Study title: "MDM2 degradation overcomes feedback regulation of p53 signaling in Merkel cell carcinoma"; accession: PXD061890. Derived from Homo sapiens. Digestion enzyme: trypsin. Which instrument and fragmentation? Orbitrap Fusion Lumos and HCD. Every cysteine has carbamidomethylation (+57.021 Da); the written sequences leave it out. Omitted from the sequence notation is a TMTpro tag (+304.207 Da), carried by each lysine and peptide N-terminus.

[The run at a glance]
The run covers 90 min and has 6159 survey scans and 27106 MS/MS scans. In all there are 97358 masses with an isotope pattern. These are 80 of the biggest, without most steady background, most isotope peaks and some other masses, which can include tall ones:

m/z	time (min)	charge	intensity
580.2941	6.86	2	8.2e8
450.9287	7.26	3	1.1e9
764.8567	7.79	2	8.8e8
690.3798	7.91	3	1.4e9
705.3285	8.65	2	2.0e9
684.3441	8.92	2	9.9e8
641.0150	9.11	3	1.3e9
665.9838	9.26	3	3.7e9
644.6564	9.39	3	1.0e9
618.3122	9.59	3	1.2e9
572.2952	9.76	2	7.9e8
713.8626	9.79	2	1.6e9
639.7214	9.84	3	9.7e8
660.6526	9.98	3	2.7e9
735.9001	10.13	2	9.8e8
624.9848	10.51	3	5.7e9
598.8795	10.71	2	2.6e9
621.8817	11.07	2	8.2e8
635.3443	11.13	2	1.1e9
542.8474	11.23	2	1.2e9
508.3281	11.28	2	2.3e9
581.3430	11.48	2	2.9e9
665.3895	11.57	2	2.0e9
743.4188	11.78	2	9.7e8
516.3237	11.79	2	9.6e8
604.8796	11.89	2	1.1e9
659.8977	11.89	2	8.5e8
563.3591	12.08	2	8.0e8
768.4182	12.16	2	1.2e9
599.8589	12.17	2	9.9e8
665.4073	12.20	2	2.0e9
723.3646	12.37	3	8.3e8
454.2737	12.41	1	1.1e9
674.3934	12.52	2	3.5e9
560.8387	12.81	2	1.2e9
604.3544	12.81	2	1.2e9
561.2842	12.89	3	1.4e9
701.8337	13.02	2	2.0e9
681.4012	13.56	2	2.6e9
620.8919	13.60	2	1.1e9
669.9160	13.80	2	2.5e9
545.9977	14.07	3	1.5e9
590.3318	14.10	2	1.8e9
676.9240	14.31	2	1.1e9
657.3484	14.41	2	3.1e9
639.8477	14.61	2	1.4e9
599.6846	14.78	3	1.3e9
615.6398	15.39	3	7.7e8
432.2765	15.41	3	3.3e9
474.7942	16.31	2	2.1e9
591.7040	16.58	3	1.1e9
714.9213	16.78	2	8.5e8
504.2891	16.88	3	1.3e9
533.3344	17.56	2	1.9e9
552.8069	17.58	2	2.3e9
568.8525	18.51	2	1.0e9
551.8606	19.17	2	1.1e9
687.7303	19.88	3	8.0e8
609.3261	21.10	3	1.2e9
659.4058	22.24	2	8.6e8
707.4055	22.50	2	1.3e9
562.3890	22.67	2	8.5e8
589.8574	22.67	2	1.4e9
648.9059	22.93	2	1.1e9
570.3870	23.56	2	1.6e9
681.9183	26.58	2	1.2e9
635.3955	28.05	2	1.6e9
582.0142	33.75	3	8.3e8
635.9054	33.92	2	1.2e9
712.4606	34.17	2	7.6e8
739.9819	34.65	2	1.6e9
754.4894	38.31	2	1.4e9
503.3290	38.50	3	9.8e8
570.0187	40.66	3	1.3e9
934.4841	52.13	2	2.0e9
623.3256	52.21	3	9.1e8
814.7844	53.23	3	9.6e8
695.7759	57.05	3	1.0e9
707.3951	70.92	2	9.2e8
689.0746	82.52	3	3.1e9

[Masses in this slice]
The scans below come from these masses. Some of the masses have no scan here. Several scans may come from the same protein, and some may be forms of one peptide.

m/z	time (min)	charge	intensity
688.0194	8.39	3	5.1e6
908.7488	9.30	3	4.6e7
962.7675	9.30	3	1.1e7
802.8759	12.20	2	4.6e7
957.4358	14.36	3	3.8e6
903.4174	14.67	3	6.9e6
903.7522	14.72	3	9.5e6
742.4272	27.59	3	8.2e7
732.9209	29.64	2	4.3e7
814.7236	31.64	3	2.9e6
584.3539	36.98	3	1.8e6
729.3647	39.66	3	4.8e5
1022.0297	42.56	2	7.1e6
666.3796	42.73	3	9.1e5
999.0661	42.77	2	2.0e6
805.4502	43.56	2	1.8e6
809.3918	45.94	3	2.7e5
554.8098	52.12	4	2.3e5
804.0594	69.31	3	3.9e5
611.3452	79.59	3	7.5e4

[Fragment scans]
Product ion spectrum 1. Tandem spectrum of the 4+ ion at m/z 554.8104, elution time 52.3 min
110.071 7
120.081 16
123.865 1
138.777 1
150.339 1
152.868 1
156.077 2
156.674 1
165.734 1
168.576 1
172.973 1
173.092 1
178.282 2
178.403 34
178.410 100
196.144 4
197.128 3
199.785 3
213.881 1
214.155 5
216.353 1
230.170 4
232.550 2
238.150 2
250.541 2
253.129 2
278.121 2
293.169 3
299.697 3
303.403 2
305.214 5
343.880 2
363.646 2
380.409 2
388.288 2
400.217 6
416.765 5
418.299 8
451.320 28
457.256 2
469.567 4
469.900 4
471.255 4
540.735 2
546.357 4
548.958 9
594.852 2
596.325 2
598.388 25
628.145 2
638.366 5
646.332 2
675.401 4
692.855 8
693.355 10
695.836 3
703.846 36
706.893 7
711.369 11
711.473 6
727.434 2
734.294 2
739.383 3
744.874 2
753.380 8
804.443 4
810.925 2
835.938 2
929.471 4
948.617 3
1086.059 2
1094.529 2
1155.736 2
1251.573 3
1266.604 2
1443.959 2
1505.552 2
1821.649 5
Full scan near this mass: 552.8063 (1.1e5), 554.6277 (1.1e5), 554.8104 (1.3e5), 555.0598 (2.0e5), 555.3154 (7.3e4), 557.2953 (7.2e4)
Matched peaks: 110.071 Imm-H, 120.081 Imm-F, 299.697 y(2)++, 305.214 tag ion, 418.299 b(1), 451.320 y(1), 471.255 b(5)++, 546.357 b(2), 594.852 y(7)++, 598.388 y(2), 638.366 y(8)++, 675.401 b(3), 703.846 b(9)++, 706.893 y(9)++, 711.473 y(3), 744.874 b(10)-NH3++, 753.380 b(10)++, 804.443 b(4), 835.938 y(11)++
Proposed peptides: {"LQEEHSLQDVIFK and a sodium ion in place of a proton (+21.982 Da), position not fixed by the fragments": "90%"}

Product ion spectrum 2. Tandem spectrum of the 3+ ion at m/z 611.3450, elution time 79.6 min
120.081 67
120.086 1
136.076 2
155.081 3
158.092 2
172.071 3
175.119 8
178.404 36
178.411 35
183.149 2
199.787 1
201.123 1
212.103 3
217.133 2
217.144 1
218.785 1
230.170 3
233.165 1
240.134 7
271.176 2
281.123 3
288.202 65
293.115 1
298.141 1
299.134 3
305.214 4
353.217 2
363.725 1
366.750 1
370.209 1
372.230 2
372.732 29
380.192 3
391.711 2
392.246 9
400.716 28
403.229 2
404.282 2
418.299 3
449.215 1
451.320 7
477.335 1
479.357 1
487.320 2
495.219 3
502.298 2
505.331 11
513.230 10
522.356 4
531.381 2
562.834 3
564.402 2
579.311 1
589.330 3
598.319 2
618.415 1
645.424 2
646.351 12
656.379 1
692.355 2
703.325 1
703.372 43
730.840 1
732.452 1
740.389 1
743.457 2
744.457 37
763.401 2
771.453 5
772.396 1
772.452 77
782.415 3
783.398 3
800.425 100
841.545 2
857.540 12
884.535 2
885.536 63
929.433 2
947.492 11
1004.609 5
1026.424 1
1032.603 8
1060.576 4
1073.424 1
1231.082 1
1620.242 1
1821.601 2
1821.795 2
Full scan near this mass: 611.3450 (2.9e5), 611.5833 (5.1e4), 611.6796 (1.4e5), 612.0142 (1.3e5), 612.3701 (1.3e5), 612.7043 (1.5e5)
Matched peaks: 120.081 Imm-F, 155.081 int PG, 158.092 y(1)-NH3, 175.119 y(1), 212.103 int PGG, 271.176 y(2)-NH3, 288.202 y(2), 299.134 int PGGS, 305.214 tag ion, 391.711 y(8)-H2O++, 392.246 b(1), 400.716 y(8)++, 403.229 y(3), 477.335 a(2), 487.320 b(2)-H2O, 502.298 y(4), 505.331 b(2), 513.230 int PGGSVD, 589.330 y(5), 646.351 y(6), 703.372 y(7), 744.457 a(5), 772.452 b(5), 782.415 y(8)-H2O, 783.398 y(8)-NH3, 800.425 y(8), 857.540 a(6), 885.536 b(6), 947.492 y(9), 1004.609 a(7), 1032.603 b(7), 1060.576 y(10)
Proposed peptides: {"SIN[Ammonia-loss]GILFPGGSVDLR": "70%"}

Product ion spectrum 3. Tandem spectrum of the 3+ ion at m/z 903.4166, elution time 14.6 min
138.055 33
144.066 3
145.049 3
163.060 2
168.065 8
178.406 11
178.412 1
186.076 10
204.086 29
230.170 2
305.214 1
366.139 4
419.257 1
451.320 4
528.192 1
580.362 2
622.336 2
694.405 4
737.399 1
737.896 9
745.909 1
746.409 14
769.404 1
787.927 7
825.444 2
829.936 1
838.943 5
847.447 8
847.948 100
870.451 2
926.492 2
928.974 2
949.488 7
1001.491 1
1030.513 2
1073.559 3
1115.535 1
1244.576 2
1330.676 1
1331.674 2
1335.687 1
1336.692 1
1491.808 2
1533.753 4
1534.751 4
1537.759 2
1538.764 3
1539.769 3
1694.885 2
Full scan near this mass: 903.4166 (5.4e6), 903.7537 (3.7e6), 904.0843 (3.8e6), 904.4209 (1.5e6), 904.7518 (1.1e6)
Matched peaks: 138.055 HexNAc fragment, 144.066 HexNAc fragment, 168.065 HexNAc-2H2O, 186.076 HexNAc-H2O, 204.086 HexNAc, 305.214 tag ion, 366.139 HexHexNAc, 419.257 b(1), 451.320 y(1), 528.192 Hex2HexNAc, 580.362 y(2), 694.405 y(3), 746.409 Y0++, 825.444 y(4), 847.948 Y1++, 926.492 y(5), 949.488 Y2++, 1030.513 Y3++, 1073.559 y(6), 1491.808 Y0, 1694.885 Y1
Proposed peptides: {"N[Glycan:HexNAc2Hex5]FTMNEK": "90%"}

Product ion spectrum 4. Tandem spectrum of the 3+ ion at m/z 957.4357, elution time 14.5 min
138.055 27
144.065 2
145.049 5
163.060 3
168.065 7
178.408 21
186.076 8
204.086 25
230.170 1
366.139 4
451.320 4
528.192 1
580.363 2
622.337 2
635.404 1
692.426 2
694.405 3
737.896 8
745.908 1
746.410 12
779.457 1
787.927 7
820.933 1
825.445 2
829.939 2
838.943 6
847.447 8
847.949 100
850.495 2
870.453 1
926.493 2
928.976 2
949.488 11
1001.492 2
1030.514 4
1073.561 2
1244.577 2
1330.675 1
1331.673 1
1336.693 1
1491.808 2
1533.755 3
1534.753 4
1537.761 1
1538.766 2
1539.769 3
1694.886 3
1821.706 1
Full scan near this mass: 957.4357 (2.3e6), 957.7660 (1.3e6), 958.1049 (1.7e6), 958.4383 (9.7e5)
Matched peaks: 138.055 HexNAc fragment, 144.065 HexNAc fragment, 168.065 HexNAc-2H2O, 186.076 HexNAc-H2O, 204.086 HexNAc, 366.139 HexHexNAc, 451.320 y(1), 528.192 Hex2HexNAc, 580.363 y(2), 694.405 y(3), 746.410 Y0++, 825.445 y(4), 847.949 Y1++, 926.493 y(5), 949.488 Y2++, 1030.514 Y3++, 1073.561 y(6), 1491.808 Y0, 1694.886 Y1
Proposed peptides: {"N[Glycan:HexNAc2Hex6]FTMNEK": "90%"}

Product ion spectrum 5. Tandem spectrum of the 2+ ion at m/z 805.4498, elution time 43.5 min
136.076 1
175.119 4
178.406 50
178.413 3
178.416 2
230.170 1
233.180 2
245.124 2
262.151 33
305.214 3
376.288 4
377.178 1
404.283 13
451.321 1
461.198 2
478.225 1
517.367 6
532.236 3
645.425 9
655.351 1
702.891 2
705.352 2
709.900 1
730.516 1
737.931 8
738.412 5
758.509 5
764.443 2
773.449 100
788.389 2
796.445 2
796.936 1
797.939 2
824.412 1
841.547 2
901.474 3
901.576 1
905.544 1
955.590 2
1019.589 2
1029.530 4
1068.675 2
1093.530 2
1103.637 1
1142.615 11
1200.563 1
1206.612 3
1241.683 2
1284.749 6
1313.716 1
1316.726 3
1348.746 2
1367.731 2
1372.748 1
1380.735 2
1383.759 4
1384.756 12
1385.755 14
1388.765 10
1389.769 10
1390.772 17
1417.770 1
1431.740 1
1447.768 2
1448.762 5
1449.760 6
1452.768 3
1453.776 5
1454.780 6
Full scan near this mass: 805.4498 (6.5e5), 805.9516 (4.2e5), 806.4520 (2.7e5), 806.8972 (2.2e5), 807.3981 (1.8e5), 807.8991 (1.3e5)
Matched peaks: 175.119 y(1), 245.124 y(2)-NH3, 262.151 y(2), 305.214 tag ion, 376.288 a(1), 377.178 y(3), 404.283 b(1), 461.198 y(4)-NH3, 478.225 y(4), 517.367 b(2), 645.425 b(3), 705.352 y(6), 730.516 a(4), 758.509 b(4), 773.449 precursor-CH4SO++, 788.389 y(7)-CH4SO, 796.445 precursor-H2O++, 796.936 precursor-NH3++, 841.547 b(5)-CH4SO, 901.474 y(8)-CH4SO, 905.544 b(5), 955.590 b(6)-CH4SO, 1019.589 b(6), 1029.530 y(9)-CH4SO, 1068.675 b(7)-CH4SO, 1093.530 y(9), 1142.615 y(10)-CH4SO, 1206.612 y(10), 1284.749 b(9)-CH4SO, 1348.746 b(9), 1417.770 b(10)-H2O
Proposed peptides: {"VLQLM[Oxidation]NLTDSR": "99%"}

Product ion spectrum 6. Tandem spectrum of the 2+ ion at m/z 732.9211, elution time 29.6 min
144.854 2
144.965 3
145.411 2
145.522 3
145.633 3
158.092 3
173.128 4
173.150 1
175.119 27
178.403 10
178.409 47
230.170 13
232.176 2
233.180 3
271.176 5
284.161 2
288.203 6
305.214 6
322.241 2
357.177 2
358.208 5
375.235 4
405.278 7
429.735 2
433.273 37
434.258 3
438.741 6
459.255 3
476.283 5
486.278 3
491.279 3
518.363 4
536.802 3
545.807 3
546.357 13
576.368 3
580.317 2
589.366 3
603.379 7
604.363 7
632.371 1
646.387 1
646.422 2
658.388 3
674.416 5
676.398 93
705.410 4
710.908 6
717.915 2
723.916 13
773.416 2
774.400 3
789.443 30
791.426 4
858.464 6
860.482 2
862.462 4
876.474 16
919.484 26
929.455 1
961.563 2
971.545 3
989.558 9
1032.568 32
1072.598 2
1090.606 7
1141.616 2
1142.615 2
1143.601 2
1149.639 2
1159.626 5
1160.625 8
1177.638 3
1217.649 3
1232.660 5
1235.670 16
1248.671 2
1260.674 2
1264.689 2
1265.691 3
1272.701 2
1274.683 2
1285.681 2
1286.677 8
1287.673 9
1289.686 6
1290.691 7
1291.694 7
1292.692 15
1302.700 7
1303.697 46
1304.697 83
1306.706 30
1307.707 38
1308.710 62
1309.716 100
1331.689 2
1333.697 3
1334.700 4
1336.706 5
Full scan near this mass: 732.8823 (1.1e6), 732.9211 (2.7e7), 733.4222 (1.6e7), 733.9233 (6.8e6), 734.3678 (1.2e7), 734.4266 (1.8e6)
Matched peaks: 158.092 y(1)-NH3, 175.119 y(1), 271.176 y(2)-NH3, 288.203 y(2), 305.214 tag ion, 357.177 int LGAD, 358.208 y(3)-NH3, 375.235 y(3), 405.278 a(1), 433.273 b(1), 459.255 y(4)-NH3, 476.283 y(4), 518.363 a(2), 546.357 b(2), 589.366 y(5), 603.379 b(3), 646.422 a(4), 658.388 y(6)-H2O, 674.416 b(4), 676.398 y(6), 723.916 precursor-H2O++, 773.416 y(7)-H2O, 774.400 y(7)-NH3, 789.443 b(5), 791.426 y(7), 858.464 b(6)-H2O, 862.462 y(8), 876.474 b(6), 919.484 y(9), 961.563 a(7), 971.545 b(7)-H2O, 989.558 b(7), 1032.568 y(10), 1072.598 b(8)-H2O, 1090.606 b(8), 1149.639 a(9), 1159.626 b(9)-H2O, 1177.638 b(9), 1272.701 b(10)-H2O
Proposed peptides: {"QLGADSLTSLR": "99%"}

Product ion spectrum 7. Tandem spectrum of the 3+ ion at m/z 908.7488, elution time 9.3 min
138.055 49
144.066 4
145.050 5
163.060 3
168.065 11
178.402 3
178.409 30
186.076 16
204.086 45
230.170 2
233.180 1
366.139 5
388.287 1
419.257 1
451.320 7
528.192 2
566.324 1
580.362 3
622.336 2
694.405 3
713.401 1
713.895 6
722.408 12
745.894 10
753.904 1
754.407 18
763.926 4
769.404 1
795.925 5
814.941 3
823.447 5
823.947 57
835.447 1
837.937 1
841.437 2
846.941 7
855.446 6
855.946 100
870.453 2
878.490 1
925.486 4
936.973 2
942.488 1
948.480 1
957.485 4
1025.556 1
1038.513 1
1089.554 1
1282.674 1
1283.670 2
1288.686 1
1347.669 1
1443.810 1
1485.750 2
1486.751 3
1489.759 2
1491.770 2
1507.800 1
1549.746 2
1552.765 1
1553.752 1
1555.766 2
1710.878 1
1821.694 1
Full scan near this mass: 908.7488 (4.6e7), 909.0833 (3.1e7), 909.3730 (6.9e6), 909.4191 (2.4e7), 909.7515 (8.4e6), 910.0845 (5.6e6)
Matched peaks: 138.055 HexNAc fragment, 144.066 HexNAc fragment, 168.065 HexNAc-2H2O, 186.076 HexNAc-H2O, 204.086 HexNAc, 366.139 HexHexNAc, 419.257 b(1), 451.320 y(1), 528.192 Hex2HexNAc, 566.324 b(2), 580.362 y(2), 694.405 y(3), 754.407 Y0++, 841.437 y(4), 855.946 Y1++, 878.490 y(5)-CH4SO, 942.488 y(5), 957.485 Y2++, 1025.556 y(6)-CH4SO, 1038.513 Y3++, 1089.554 y(6), 1507.800 Y0, 1710.878 Y1
Proposed peptides: {"N[Glycan:HexNAc2Hex5]FTM[Oxidation]NEK": "90%"}

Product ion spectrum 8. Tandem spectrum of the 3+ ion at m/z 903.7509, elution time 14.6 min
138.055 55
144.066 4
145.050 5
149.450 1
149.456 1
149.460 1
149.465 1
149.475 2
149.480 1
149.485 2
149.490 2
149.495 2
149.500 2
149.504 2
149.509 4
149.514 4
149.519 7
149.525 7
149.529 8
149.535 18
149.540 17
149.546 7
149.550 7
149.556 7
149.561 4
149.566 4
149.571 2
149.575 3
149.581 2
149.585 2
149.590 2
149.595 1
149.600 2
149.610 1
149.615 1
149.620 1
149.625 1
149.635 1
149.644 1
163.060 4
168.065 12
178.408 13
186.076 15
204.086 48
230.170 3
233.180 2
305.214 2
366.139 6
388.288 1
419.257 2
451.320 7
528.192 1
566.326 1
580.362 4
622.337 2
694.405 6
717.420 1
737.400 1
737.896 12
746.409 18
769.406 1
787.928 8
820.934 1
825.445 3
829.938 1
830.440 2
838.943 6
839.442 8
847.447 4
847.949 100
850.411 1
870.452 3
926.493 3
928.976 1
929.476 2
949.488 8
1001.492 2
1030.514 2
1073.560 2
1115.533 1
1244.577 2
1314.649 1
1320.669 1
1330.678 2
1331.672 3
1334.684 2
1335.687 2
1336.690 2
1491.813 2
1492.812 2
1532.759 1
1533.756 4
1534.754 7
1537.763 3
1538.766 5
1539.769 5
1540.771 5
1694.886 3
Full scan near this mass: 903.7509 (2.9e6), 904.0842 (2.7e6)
Matched peaks: 138.055 HexNAc fragment, 144.066 HexNAc fragment, 168.065 HexNAc-2H2O, 186.076 HexNAc-H2O, 204.086 HexNAc, 305.214 tag ion, 366.139 HexHexNAc, 419.257 b(1), 451.320 y(1), 528.192 Hex2HexNAc, 566.326 b(2), 580.362 y(2), 694.405 y(3), 746.409 Y0++, 825.445 y(4), 847.949 Y1++, 926.493 y(5), 949.488 Y2++, 1030.514 Y3++, 1073.560 y(6), 1491.813 Y0, 1492.812 Y0 M+1, 1694.886 Y1
Proposed peptides: {"N[Glycan:HexNAc2Hex5]FTMNEK selected as M+1": "90%"}

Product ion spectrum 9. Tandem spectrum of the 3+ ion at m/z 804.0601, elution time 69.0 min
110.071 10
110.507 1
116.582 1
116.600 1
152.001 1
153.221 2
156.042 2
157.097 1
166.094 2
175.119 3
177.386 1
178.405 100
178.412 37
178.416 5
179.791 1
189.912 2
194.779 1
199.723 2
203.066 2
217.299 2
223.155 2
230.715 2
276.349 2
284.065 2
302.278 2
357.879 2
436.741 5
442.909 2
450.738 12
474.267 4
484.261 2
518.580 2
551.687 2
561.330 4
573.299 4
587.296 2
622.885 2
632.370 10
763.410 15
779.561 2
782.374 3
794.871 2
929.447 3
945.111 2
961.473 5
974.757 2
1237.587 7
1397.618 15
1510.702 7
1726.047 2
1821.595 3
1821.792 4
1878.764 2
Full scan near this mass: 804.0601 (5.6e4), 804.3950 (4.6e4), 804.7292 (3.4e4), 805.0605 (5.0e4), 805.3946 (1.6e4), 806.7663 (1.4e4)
Matched peaks: 110.071 Imm-H, 175.119 y(1), 450.738 b(5)++, 474.267 y(4), 561.330 b(2), 587.296 b(7)++, 632.370 b(3), 763.410 b(4), 782.374 b(10)++, 961.473 y(8), 1237.587 y(10), 1397.618 y(11), 1510.702 y(12)
Proposed peptides: {"QQAMHLCFENLMEGIER": "99%"}

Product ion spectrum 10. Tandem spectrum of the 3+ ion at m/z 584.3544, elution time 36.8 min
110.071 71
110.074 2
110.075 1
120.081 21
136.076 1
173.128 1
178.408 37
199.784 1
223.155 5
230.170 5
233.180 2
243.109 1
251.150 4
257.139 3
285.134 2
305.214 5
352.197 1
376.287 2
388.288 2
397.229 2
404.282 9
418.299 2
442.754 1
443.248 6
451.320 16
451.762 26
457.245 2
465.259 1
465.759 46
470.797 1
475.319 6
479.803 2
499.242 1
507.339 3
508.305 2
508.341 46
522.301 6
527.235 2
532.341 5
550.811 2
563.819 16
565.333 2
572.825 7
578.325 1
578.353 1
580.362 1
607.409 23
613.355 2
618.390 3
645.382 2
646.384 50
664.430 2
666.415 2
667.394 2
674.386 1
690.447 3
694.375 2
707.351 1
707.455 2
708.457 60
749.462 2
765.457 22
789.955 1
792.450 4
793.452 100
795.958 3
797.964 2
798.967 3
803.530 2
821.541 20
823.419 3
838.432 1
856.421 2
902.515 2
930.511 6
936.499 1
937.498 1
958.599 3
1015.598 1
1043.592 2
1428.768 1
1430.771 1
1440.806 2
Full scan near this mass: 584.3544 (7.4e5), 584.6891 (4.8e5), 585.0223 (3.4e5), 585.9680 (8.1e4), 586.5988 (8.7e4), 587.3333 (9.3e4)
Matched peaks: 110.071 Imm-H, 120.081 Imm-F, 223.155 int HI-CO, 243.109 int AGN, 251.150 int HI, 257.139 int FH-CO, 285.134 int FH, 305.214 tag ion, 352.197 int HIT, 376.287 a(1), 404.282 b(1), 451.320 y(1), 457.245 b(6)-NH3++, 465.759 b(6)++, 470.797 y(6)-H2O++, 475.319 b(2), 479.803 y(6)++, 508.341 y(2), 522.301 b(7)++, 532.341 b(3), 563.819 b(8)-H2O++, 572.825 b(8)++, 578.353 precursor-H2O+++, 607.409 y(3), 613.355 b(9)-H2O++, 618.390 a(4), 646.384 b(4), 674.386 y(10)++, 690.447 y(4)-H2O, 708.457 y(4), 765.457 a(5), 793.452 b(5), 803.530 y(5)-H2O, 821.541 y(5), 902.515 a(6), 930.511 b(6), 958.599 y(6), 1015.598 a(7), 1043.592 b(7)
Proposed peptides: {"VAGNFHITVGK": "99%"}

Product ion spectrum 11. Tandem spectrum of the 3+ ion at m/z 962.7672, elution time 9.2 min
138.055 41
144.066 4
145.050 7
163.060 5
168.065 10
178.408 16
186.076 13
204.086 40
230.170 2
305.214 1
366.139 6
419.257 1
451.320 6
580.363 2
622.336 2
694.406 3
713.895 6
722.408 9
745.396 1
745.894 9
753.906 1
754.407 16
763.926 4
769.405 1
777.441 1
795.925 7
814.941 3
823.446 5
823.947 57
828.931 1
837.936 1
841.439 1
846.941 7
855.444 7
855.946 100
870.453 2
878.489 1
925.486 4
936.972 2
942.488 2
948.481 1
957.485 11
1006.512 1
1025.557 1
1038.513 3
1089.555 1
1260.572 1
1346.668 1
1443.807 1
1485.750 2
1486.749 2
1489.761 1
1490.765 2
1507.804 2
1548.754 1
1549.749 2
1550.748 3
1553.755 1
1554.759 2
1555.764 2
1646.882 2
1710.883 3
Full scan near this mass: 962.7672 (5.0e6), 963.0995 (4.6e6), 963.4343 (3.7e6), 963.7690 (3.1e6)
Matched peaks: 138.055 HexNAc fragment, 144.066 HexNAc fragment, 168.065 HexNAc-2H2O, 186.076 HexNAc-H2O, 204.086 HexNAc, 305.214 tag ion, 366.139 HexHexNAc, 419.257 b(1), 451.320 y(1), 580.363 y(2), 694.406 y(3), 754.407 Y0++, 777.441 y(4)-CH4SO, 841.439 y(4), 855.946 Y1++, 878.489 y(5)-CH4SO, 942.488 y(5), 957.485 Y2++, 1025.557 y(6)-CH4SO, 1038.513 Y3++, 1089.555 y(6), 1507.804 Y0, 1710.883 Y1
Proposed peptides: {"N[Glycan:HexNAc2Hex6]FTM[Oxidation]NEK": "90%"}

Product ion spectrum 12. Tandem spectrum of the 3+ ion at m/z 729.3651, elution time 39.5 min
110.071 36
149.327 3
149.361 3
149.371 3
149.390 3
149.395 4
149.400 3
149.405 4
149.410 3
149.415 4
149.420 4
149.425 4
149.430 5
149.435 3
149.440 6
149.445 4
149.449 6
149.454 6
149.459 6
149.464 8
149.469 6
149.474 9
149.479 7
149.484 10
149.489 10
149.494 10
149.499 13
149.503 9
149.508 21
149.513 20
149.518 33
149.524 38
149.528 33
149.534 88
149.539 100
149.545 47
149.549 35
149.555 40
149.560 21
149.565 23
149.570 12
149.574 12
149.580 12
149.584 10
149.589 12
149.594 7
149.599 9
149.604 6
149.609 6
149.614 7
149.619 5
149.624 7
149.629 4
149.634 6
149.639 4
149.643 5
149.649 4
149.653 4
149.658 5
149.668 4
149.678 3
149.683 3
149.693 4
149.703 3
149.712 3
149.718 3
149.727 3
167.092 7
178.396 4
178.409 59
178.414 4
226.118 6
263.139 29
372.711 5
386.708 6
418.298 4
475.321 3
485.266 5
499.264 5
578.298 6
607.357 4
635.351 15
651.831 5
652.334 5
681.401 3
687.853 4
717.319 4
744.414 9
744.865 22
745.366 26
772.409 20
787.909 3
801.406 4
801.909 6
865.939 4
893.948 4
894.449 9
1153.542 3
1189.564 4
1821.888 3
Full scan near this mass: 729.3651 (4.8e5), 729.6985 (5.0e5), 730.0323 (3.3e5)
Matched peaks: 110.071 Imm-H, 263.139 y(2), 386.708 b(4)++, 418.298 b(1), 475.321 b(2), 499.264 b(6)++, 578.298 b(8)++, 607.357 a(3), 635.351 b(3), 651.831 b(9)++, 652.334 b(9)++ M+1, 744.414 a(4), 744.865 b(11)++, 745.366 b(11)++ M+1, 772.409 b(4), 801.406 b(12)++, 801.909 b(12)++ M+1, 893.948 b(14)++, 894.449 b(14)++ M+1, 1189.564 y(11)
Proposed peptides: {"LGCHPQTGFADIQGHPF": "90%"}

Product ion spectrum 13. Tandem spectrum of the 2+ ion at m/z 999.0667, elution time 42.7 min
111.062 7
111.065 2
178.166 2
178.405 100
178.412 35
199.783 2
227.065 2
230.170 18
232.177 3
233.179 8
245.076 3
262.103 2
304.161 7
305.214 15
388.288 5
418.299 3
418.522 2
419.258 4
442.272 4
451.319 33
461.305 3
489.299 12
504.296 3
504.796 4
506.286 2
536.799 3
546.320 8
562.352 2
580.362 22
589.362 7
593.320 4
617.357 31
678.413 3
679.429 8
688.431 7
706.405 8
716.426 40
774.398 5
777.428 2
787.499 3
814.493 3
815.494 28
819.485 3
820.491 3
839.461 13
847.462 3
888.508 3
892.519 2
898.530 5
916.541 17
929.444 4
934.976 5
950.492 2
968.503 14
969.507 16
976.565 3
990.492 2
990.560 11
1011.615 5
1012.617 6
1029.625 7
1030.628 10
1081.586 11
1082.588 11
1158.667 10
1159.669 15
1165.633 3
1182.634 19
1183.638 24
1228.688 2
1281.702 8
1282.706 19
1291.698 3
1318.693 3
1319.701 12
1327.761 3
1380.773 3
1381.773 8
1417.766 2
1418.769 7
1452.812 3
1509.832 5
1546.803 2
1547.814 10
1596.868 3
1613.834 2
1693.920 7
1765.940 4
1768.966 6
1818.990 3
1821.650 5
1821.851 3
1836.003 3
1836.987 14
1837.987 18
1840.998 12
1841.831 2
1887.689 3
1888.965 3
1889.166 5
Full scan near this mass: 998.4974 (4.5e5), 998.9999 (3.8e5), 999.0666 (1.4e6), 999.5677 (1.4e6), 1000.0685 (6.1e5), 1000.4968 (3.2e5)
Matched peaks: 305.214 tag ion, 451.319 y(1), 461.305 a(2), 489.299 b(2), 546.320 b(3), 562.352 y(2)-H2O, 580.362 y(2), 589.362 a(4), 617.357 b(4), 679.429 y(3), 688.431 a(5), 716.426 b(5), 787.499 a(6), 815.494 b(6), 839.461 y(4), 898.530 b(7)-H2O, 916.541 b(7), 950.492 y(5)-H2O, 968.503 y(5), 969.507 y(5) M+1, 1011.615 b(8)-H2O, 1012.617 b(8)-H2O M+1, 1029.625 b(8), 1081.586 y(6), 1082.588 y(6) M+1, 1158.667 b(9), 1182.634 y(7), 1183.638 y(7) M+1, 1281.702 y(8), 1318.693 b(10), 1380.773 y(9), 1417.766 b(11), 1546.803 b(12)
Proposed peptides: {"PSGAVVTLECVEK": "90%", "ISNPVYRM[Oxidation]QHK": "5%"}
Another sequence also explains some of the peaks.

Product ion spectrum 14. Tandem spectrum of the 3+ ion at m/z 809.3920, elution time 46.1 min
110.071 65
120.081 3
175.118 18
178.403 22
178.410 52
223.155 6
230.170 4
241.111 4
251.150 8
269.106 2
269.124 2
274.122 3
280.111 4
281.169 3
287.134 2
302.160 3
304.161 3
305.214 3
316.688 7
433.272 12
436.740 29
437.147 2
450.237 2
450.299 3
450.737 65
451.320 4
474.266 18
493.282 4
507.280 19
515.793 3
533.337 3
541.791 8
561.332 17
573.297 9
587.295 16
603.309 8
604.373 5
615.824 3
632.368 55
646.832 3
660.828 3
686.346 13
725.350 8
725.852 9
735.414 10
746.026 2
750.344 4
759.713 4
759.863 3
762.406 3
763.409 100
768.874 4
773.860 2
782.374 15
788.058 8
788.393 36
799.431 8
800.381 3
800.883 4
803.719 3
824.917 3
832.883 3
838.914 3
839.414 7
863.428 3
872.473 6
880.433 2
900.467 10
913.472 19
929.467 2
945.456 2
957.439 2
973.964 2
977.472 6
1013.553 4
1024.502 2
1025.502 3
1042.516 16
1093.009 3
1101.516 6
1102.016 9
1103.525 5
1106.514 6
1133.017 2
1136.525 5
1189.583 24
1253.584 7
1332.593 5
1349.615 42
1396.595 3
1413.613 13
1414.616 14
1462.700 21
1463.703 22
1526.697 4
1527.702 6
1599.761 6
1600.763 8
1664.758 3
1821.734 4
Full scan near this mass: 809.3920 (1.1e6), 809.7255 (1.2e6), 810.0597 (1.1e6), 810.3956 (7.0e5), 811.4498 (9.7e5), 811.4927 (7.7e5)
Against scan 9, this peptide measures about 16.00 Da heavier. Shared peaks include that scan's b(2), b(3), b(4), b(5)++, b(7)++, b(10)++, y(1) and y(4). Moved by the same mass: scan 9's y(8) to 977.472, y(10) to 1253.584, y(11) to 1413.613, y(12) to 1526.697.
Matched peaks: 110.071 Imm-H, 120.081 Imm-F, 175.118 y(1), 223.155 int HL-CO, 241.111 int MH-CO, 251.150 int HL, 269.106 int MH, 274.122 int LC, 287.134 y(2)-NH3, 302.160 y(5)++, 304.161 y(2), 305.214 tag ion, 433.272 b(1), 437.147 int CFE, 450.737 b(5)++, 474.266 y(4), 507.280 b(6)++, 533.337 a(2), 561.332 b(2), 587.295 b(7)++, 603.309 y(5), 604.373 a(3), 632.368 b(3), 660.828 b(8)++, 686.346 y(6)-CH4SO, 725.350 b(9)++, 725.852 b(9)++ M+1, 735.414 a(4), 750.344 y(6), 763.409 b(4), 773.860 b(10)-NH3++, 782.374 b(10)++, 788.058 precursor-CH4SO+++, 799.431 y(7)-CH4SO, 803.719 precursor-NH3+++, 838.914 b(11)++, 863.428 y(7), 872.473 a(5), 900.467 b(5), 913.472 y(8)-CH4SO, 977.472 y(8), 1013.553 b(6), 1042.516 y(9)-CH4SO, 1106.514 y(9), 1189.583 y(10)-CH4SO, 1253.584 y(10), 1349.615 y(11)-CH4SO, 1396.595 y(11)-NH3, 1413.613 y(11), 1414.616 y(11) M+1, 1462.700 y(12)-CH4SO, 1463.703 y(12)-CH4SO M+1, 1526.697 y(12), 1527.702 y(12) M+1, 1599.761 y(13)-CH4SO, 1600.763 y(13)-CH4SO M+1
Proposed peptides: {"QQAMHLCFENLM[Oxidation]EGIER": "99%"}

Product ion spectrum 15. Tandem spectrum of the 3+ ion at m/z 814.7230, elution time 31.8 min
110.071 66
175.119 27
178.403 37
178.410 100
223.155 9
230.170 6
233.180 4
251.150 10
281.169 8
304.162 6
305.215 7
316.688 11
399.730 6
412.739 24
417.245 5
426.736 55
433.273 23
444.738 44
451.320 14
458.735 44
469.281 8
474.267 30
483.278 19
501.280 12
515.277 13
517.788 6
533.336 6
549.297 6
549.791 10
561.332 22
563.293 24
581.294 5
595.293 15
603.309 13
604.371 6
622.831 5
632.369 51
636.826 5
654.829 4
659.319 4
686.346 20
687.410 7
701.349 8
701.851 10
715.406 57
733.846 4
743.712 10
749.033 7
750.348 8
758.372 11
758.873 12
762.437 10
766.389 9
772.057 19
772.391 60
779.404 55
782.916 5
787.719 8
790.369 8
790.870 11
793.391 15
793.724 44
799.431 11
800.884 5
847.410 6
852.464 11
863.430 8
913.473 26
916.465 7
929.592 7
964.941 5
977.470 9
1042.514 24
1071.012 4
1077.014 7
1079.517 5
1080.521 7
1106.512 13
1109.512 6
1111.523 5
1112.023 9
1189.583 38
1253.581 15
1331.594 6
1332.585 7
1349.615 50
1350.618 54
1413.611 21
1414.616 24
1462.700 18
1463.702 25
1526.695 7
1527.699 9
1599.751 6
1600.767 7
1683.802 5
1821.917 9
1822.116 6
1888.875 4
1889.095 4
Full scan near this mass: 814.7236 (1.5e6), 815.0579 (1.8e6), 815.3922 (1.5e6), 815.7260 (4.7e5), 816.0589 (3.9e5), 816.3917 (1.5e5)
Compared with scan 14, the neutral mass is about 15.99 Da heavier. Recurring here: scan 14's y(5), y(6), y(7), y(8), y(9), y(10), y(11) and y(12). Shifted by that mass, divided by the ion's charge: that scan's b(4) to 779.404, b(5) to 916.465, b(5)++ to 458.735, b(6)++ to 515.277, b(7)++ to 595.293.
Matched peaks: 110.071 Imm-H, 175.119 y(1), 304.162 y(2), 305.215 tag ion, 417.245 y(3), 433.273 b(1), 458.735 b(5)++, 474.267 y(4), 515.277 b(6)++, 533.336 a(2), 561.332 b(2), 595.293 b(7)++, 603.309 y(5), 604.371 a(3), 632.369 b(3), 686.346 y(6)-CH4SO, 715.406 b(4)-CH4SO, 750.348 y(6), 779.404 b(4), 790.369 b(10)++, 790.870 b(10)++ M+1, 793.391 precursor-CH4SO+++, 799.431 y(7)-CH4SO, 852.464 b(5)-CH4SO, 863.430 y(7), 913.473 y(8)-CH4SO, 916.465 b(5), 977.470 y(8), 1042.514 y(9)-CH4SO, 1106.512 y(9), 1189.583 b(7), 1253.581 y(10), 1349.615 y(11)-CH4SO, 1350.618 y(11)-CH4SO M+1, 1413.611 y(11), 1414.616 y(11) M+1, 1462.700 y(12)-CH4SO, 1463.702 y(12)-CH4SO M+1, 1526.695 y(12), 1527.699 y(12) M+1, 1599.751 y(13)-CH4SO, 1600.767 y(13)-CH4SO M+1
Proposed peptides: {"QQAM[Oxidation]HLCFENLM[Oxidation]EGIER": "99%"}

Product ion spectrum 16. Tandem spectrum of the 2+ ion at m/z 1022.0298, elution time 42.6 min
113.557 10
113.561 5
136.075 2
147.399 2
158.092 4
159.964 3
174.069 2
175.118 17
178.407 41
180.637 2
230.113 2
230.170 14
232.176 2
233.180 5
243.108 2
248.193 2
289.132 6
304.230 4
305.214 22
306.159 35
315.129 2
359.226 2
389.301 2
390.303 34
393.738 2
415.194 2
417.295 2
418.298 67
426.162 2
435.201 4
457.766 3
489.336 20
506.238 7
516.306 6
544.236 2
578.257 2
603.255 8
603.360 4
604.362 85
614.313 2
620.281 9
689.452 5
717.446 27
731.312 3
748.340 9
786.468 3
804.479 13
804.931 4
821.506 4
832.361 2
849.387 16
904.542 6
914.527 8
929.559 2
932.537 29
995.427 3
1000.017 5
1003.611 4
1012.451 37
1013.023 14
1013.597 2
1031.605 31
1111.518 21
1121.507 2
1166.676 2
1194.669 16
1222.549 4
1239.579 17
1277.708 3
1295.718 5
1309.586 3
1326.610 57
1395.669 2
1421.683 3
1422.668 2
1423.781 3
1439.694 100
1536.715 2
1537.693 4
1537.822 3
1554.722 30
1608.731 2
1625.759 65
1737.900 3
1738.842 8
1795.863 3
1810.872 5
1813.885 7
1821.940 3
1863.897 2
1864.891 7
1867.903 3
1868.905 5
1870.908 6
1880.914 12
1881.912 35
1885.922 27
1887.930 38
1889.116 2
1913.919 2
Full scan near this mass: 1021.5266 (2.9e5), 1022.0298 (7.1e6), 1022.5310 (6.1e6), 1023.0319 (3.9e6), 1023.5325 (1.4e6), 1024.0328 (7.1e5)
Matched peaks: no assignments
Proposed peptides: no reliable match

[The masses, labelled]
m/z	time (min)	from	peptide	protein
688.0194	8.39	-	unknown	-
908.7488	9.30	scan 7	N[Glycan:HexNAc2Hex5]FTM[Oxidation]NEK	GGH
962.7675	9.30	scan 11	N[Glycan:HexNAc2Hex6]FTM[Oxidation]NEK	GGH
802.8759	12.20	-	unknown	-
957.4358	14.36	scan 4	N[Glycan:HexNAc2Hex6]FTMNEK	GGH
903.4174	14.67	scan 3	N[Glycan:HexNAc2Hex5]FTMNEK	GGH
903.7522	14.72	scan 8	N[Glycan:HexNAc2Hex5]FTMNEK selected as M+1	GGH
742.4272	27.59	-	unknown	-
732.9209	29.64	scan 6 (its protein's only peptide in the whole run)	QLGADSLTSLR	BTF3L4 (or a close relative) (rests on one peptide)
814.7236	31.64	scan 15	QQAM[Oxidation]HLCFENLM[Oxidation]EGIER	XPO7
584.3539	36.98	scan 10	VAGNFHITVGK	ERGIC2
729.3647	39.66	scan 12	LGCHPQTGFADIQGHPF	PRKCI
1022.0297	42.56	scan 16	unknown	-
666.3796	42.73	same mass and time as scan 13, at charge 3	PSGAVVTLECVEK	-
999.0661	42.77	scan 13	PSGAVVTLECVEK	-
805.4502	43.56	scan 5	VLQLM[Oxidation]NLTDSR	XPO7
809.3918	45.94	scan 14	QQAMHLCFENLM[Oxidation]EGIER	XPO7
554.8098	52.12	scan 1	LQEEHSLQDVIFK, carrying a sodium ion in place of a proton (+21.982 Da) at an undetermined site	ERGIC2
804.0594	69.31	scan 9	QQAMHLCFENLMEGIER	XPO7
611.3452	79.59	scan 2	SIN[Ammonia-loss]GILFPGGSVDLR (uncertain)	GGH, if the peptide is right

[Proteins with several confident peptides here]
- Scans 1 and 10: 2 peptides of Endoplasmic reticulum-Golgi intermediate compartment protein 2 (ERGIC2, Q96RQ1). These scans cover residues 134-146 and 181-191 of its 377 residues.
- Scans 5, 9, 14 and 15: 2 peptides of Exportin-7 (XPO7, Q9UIA9). These scans cover residues 527-537 and 1032-1048 of its 1087 residues.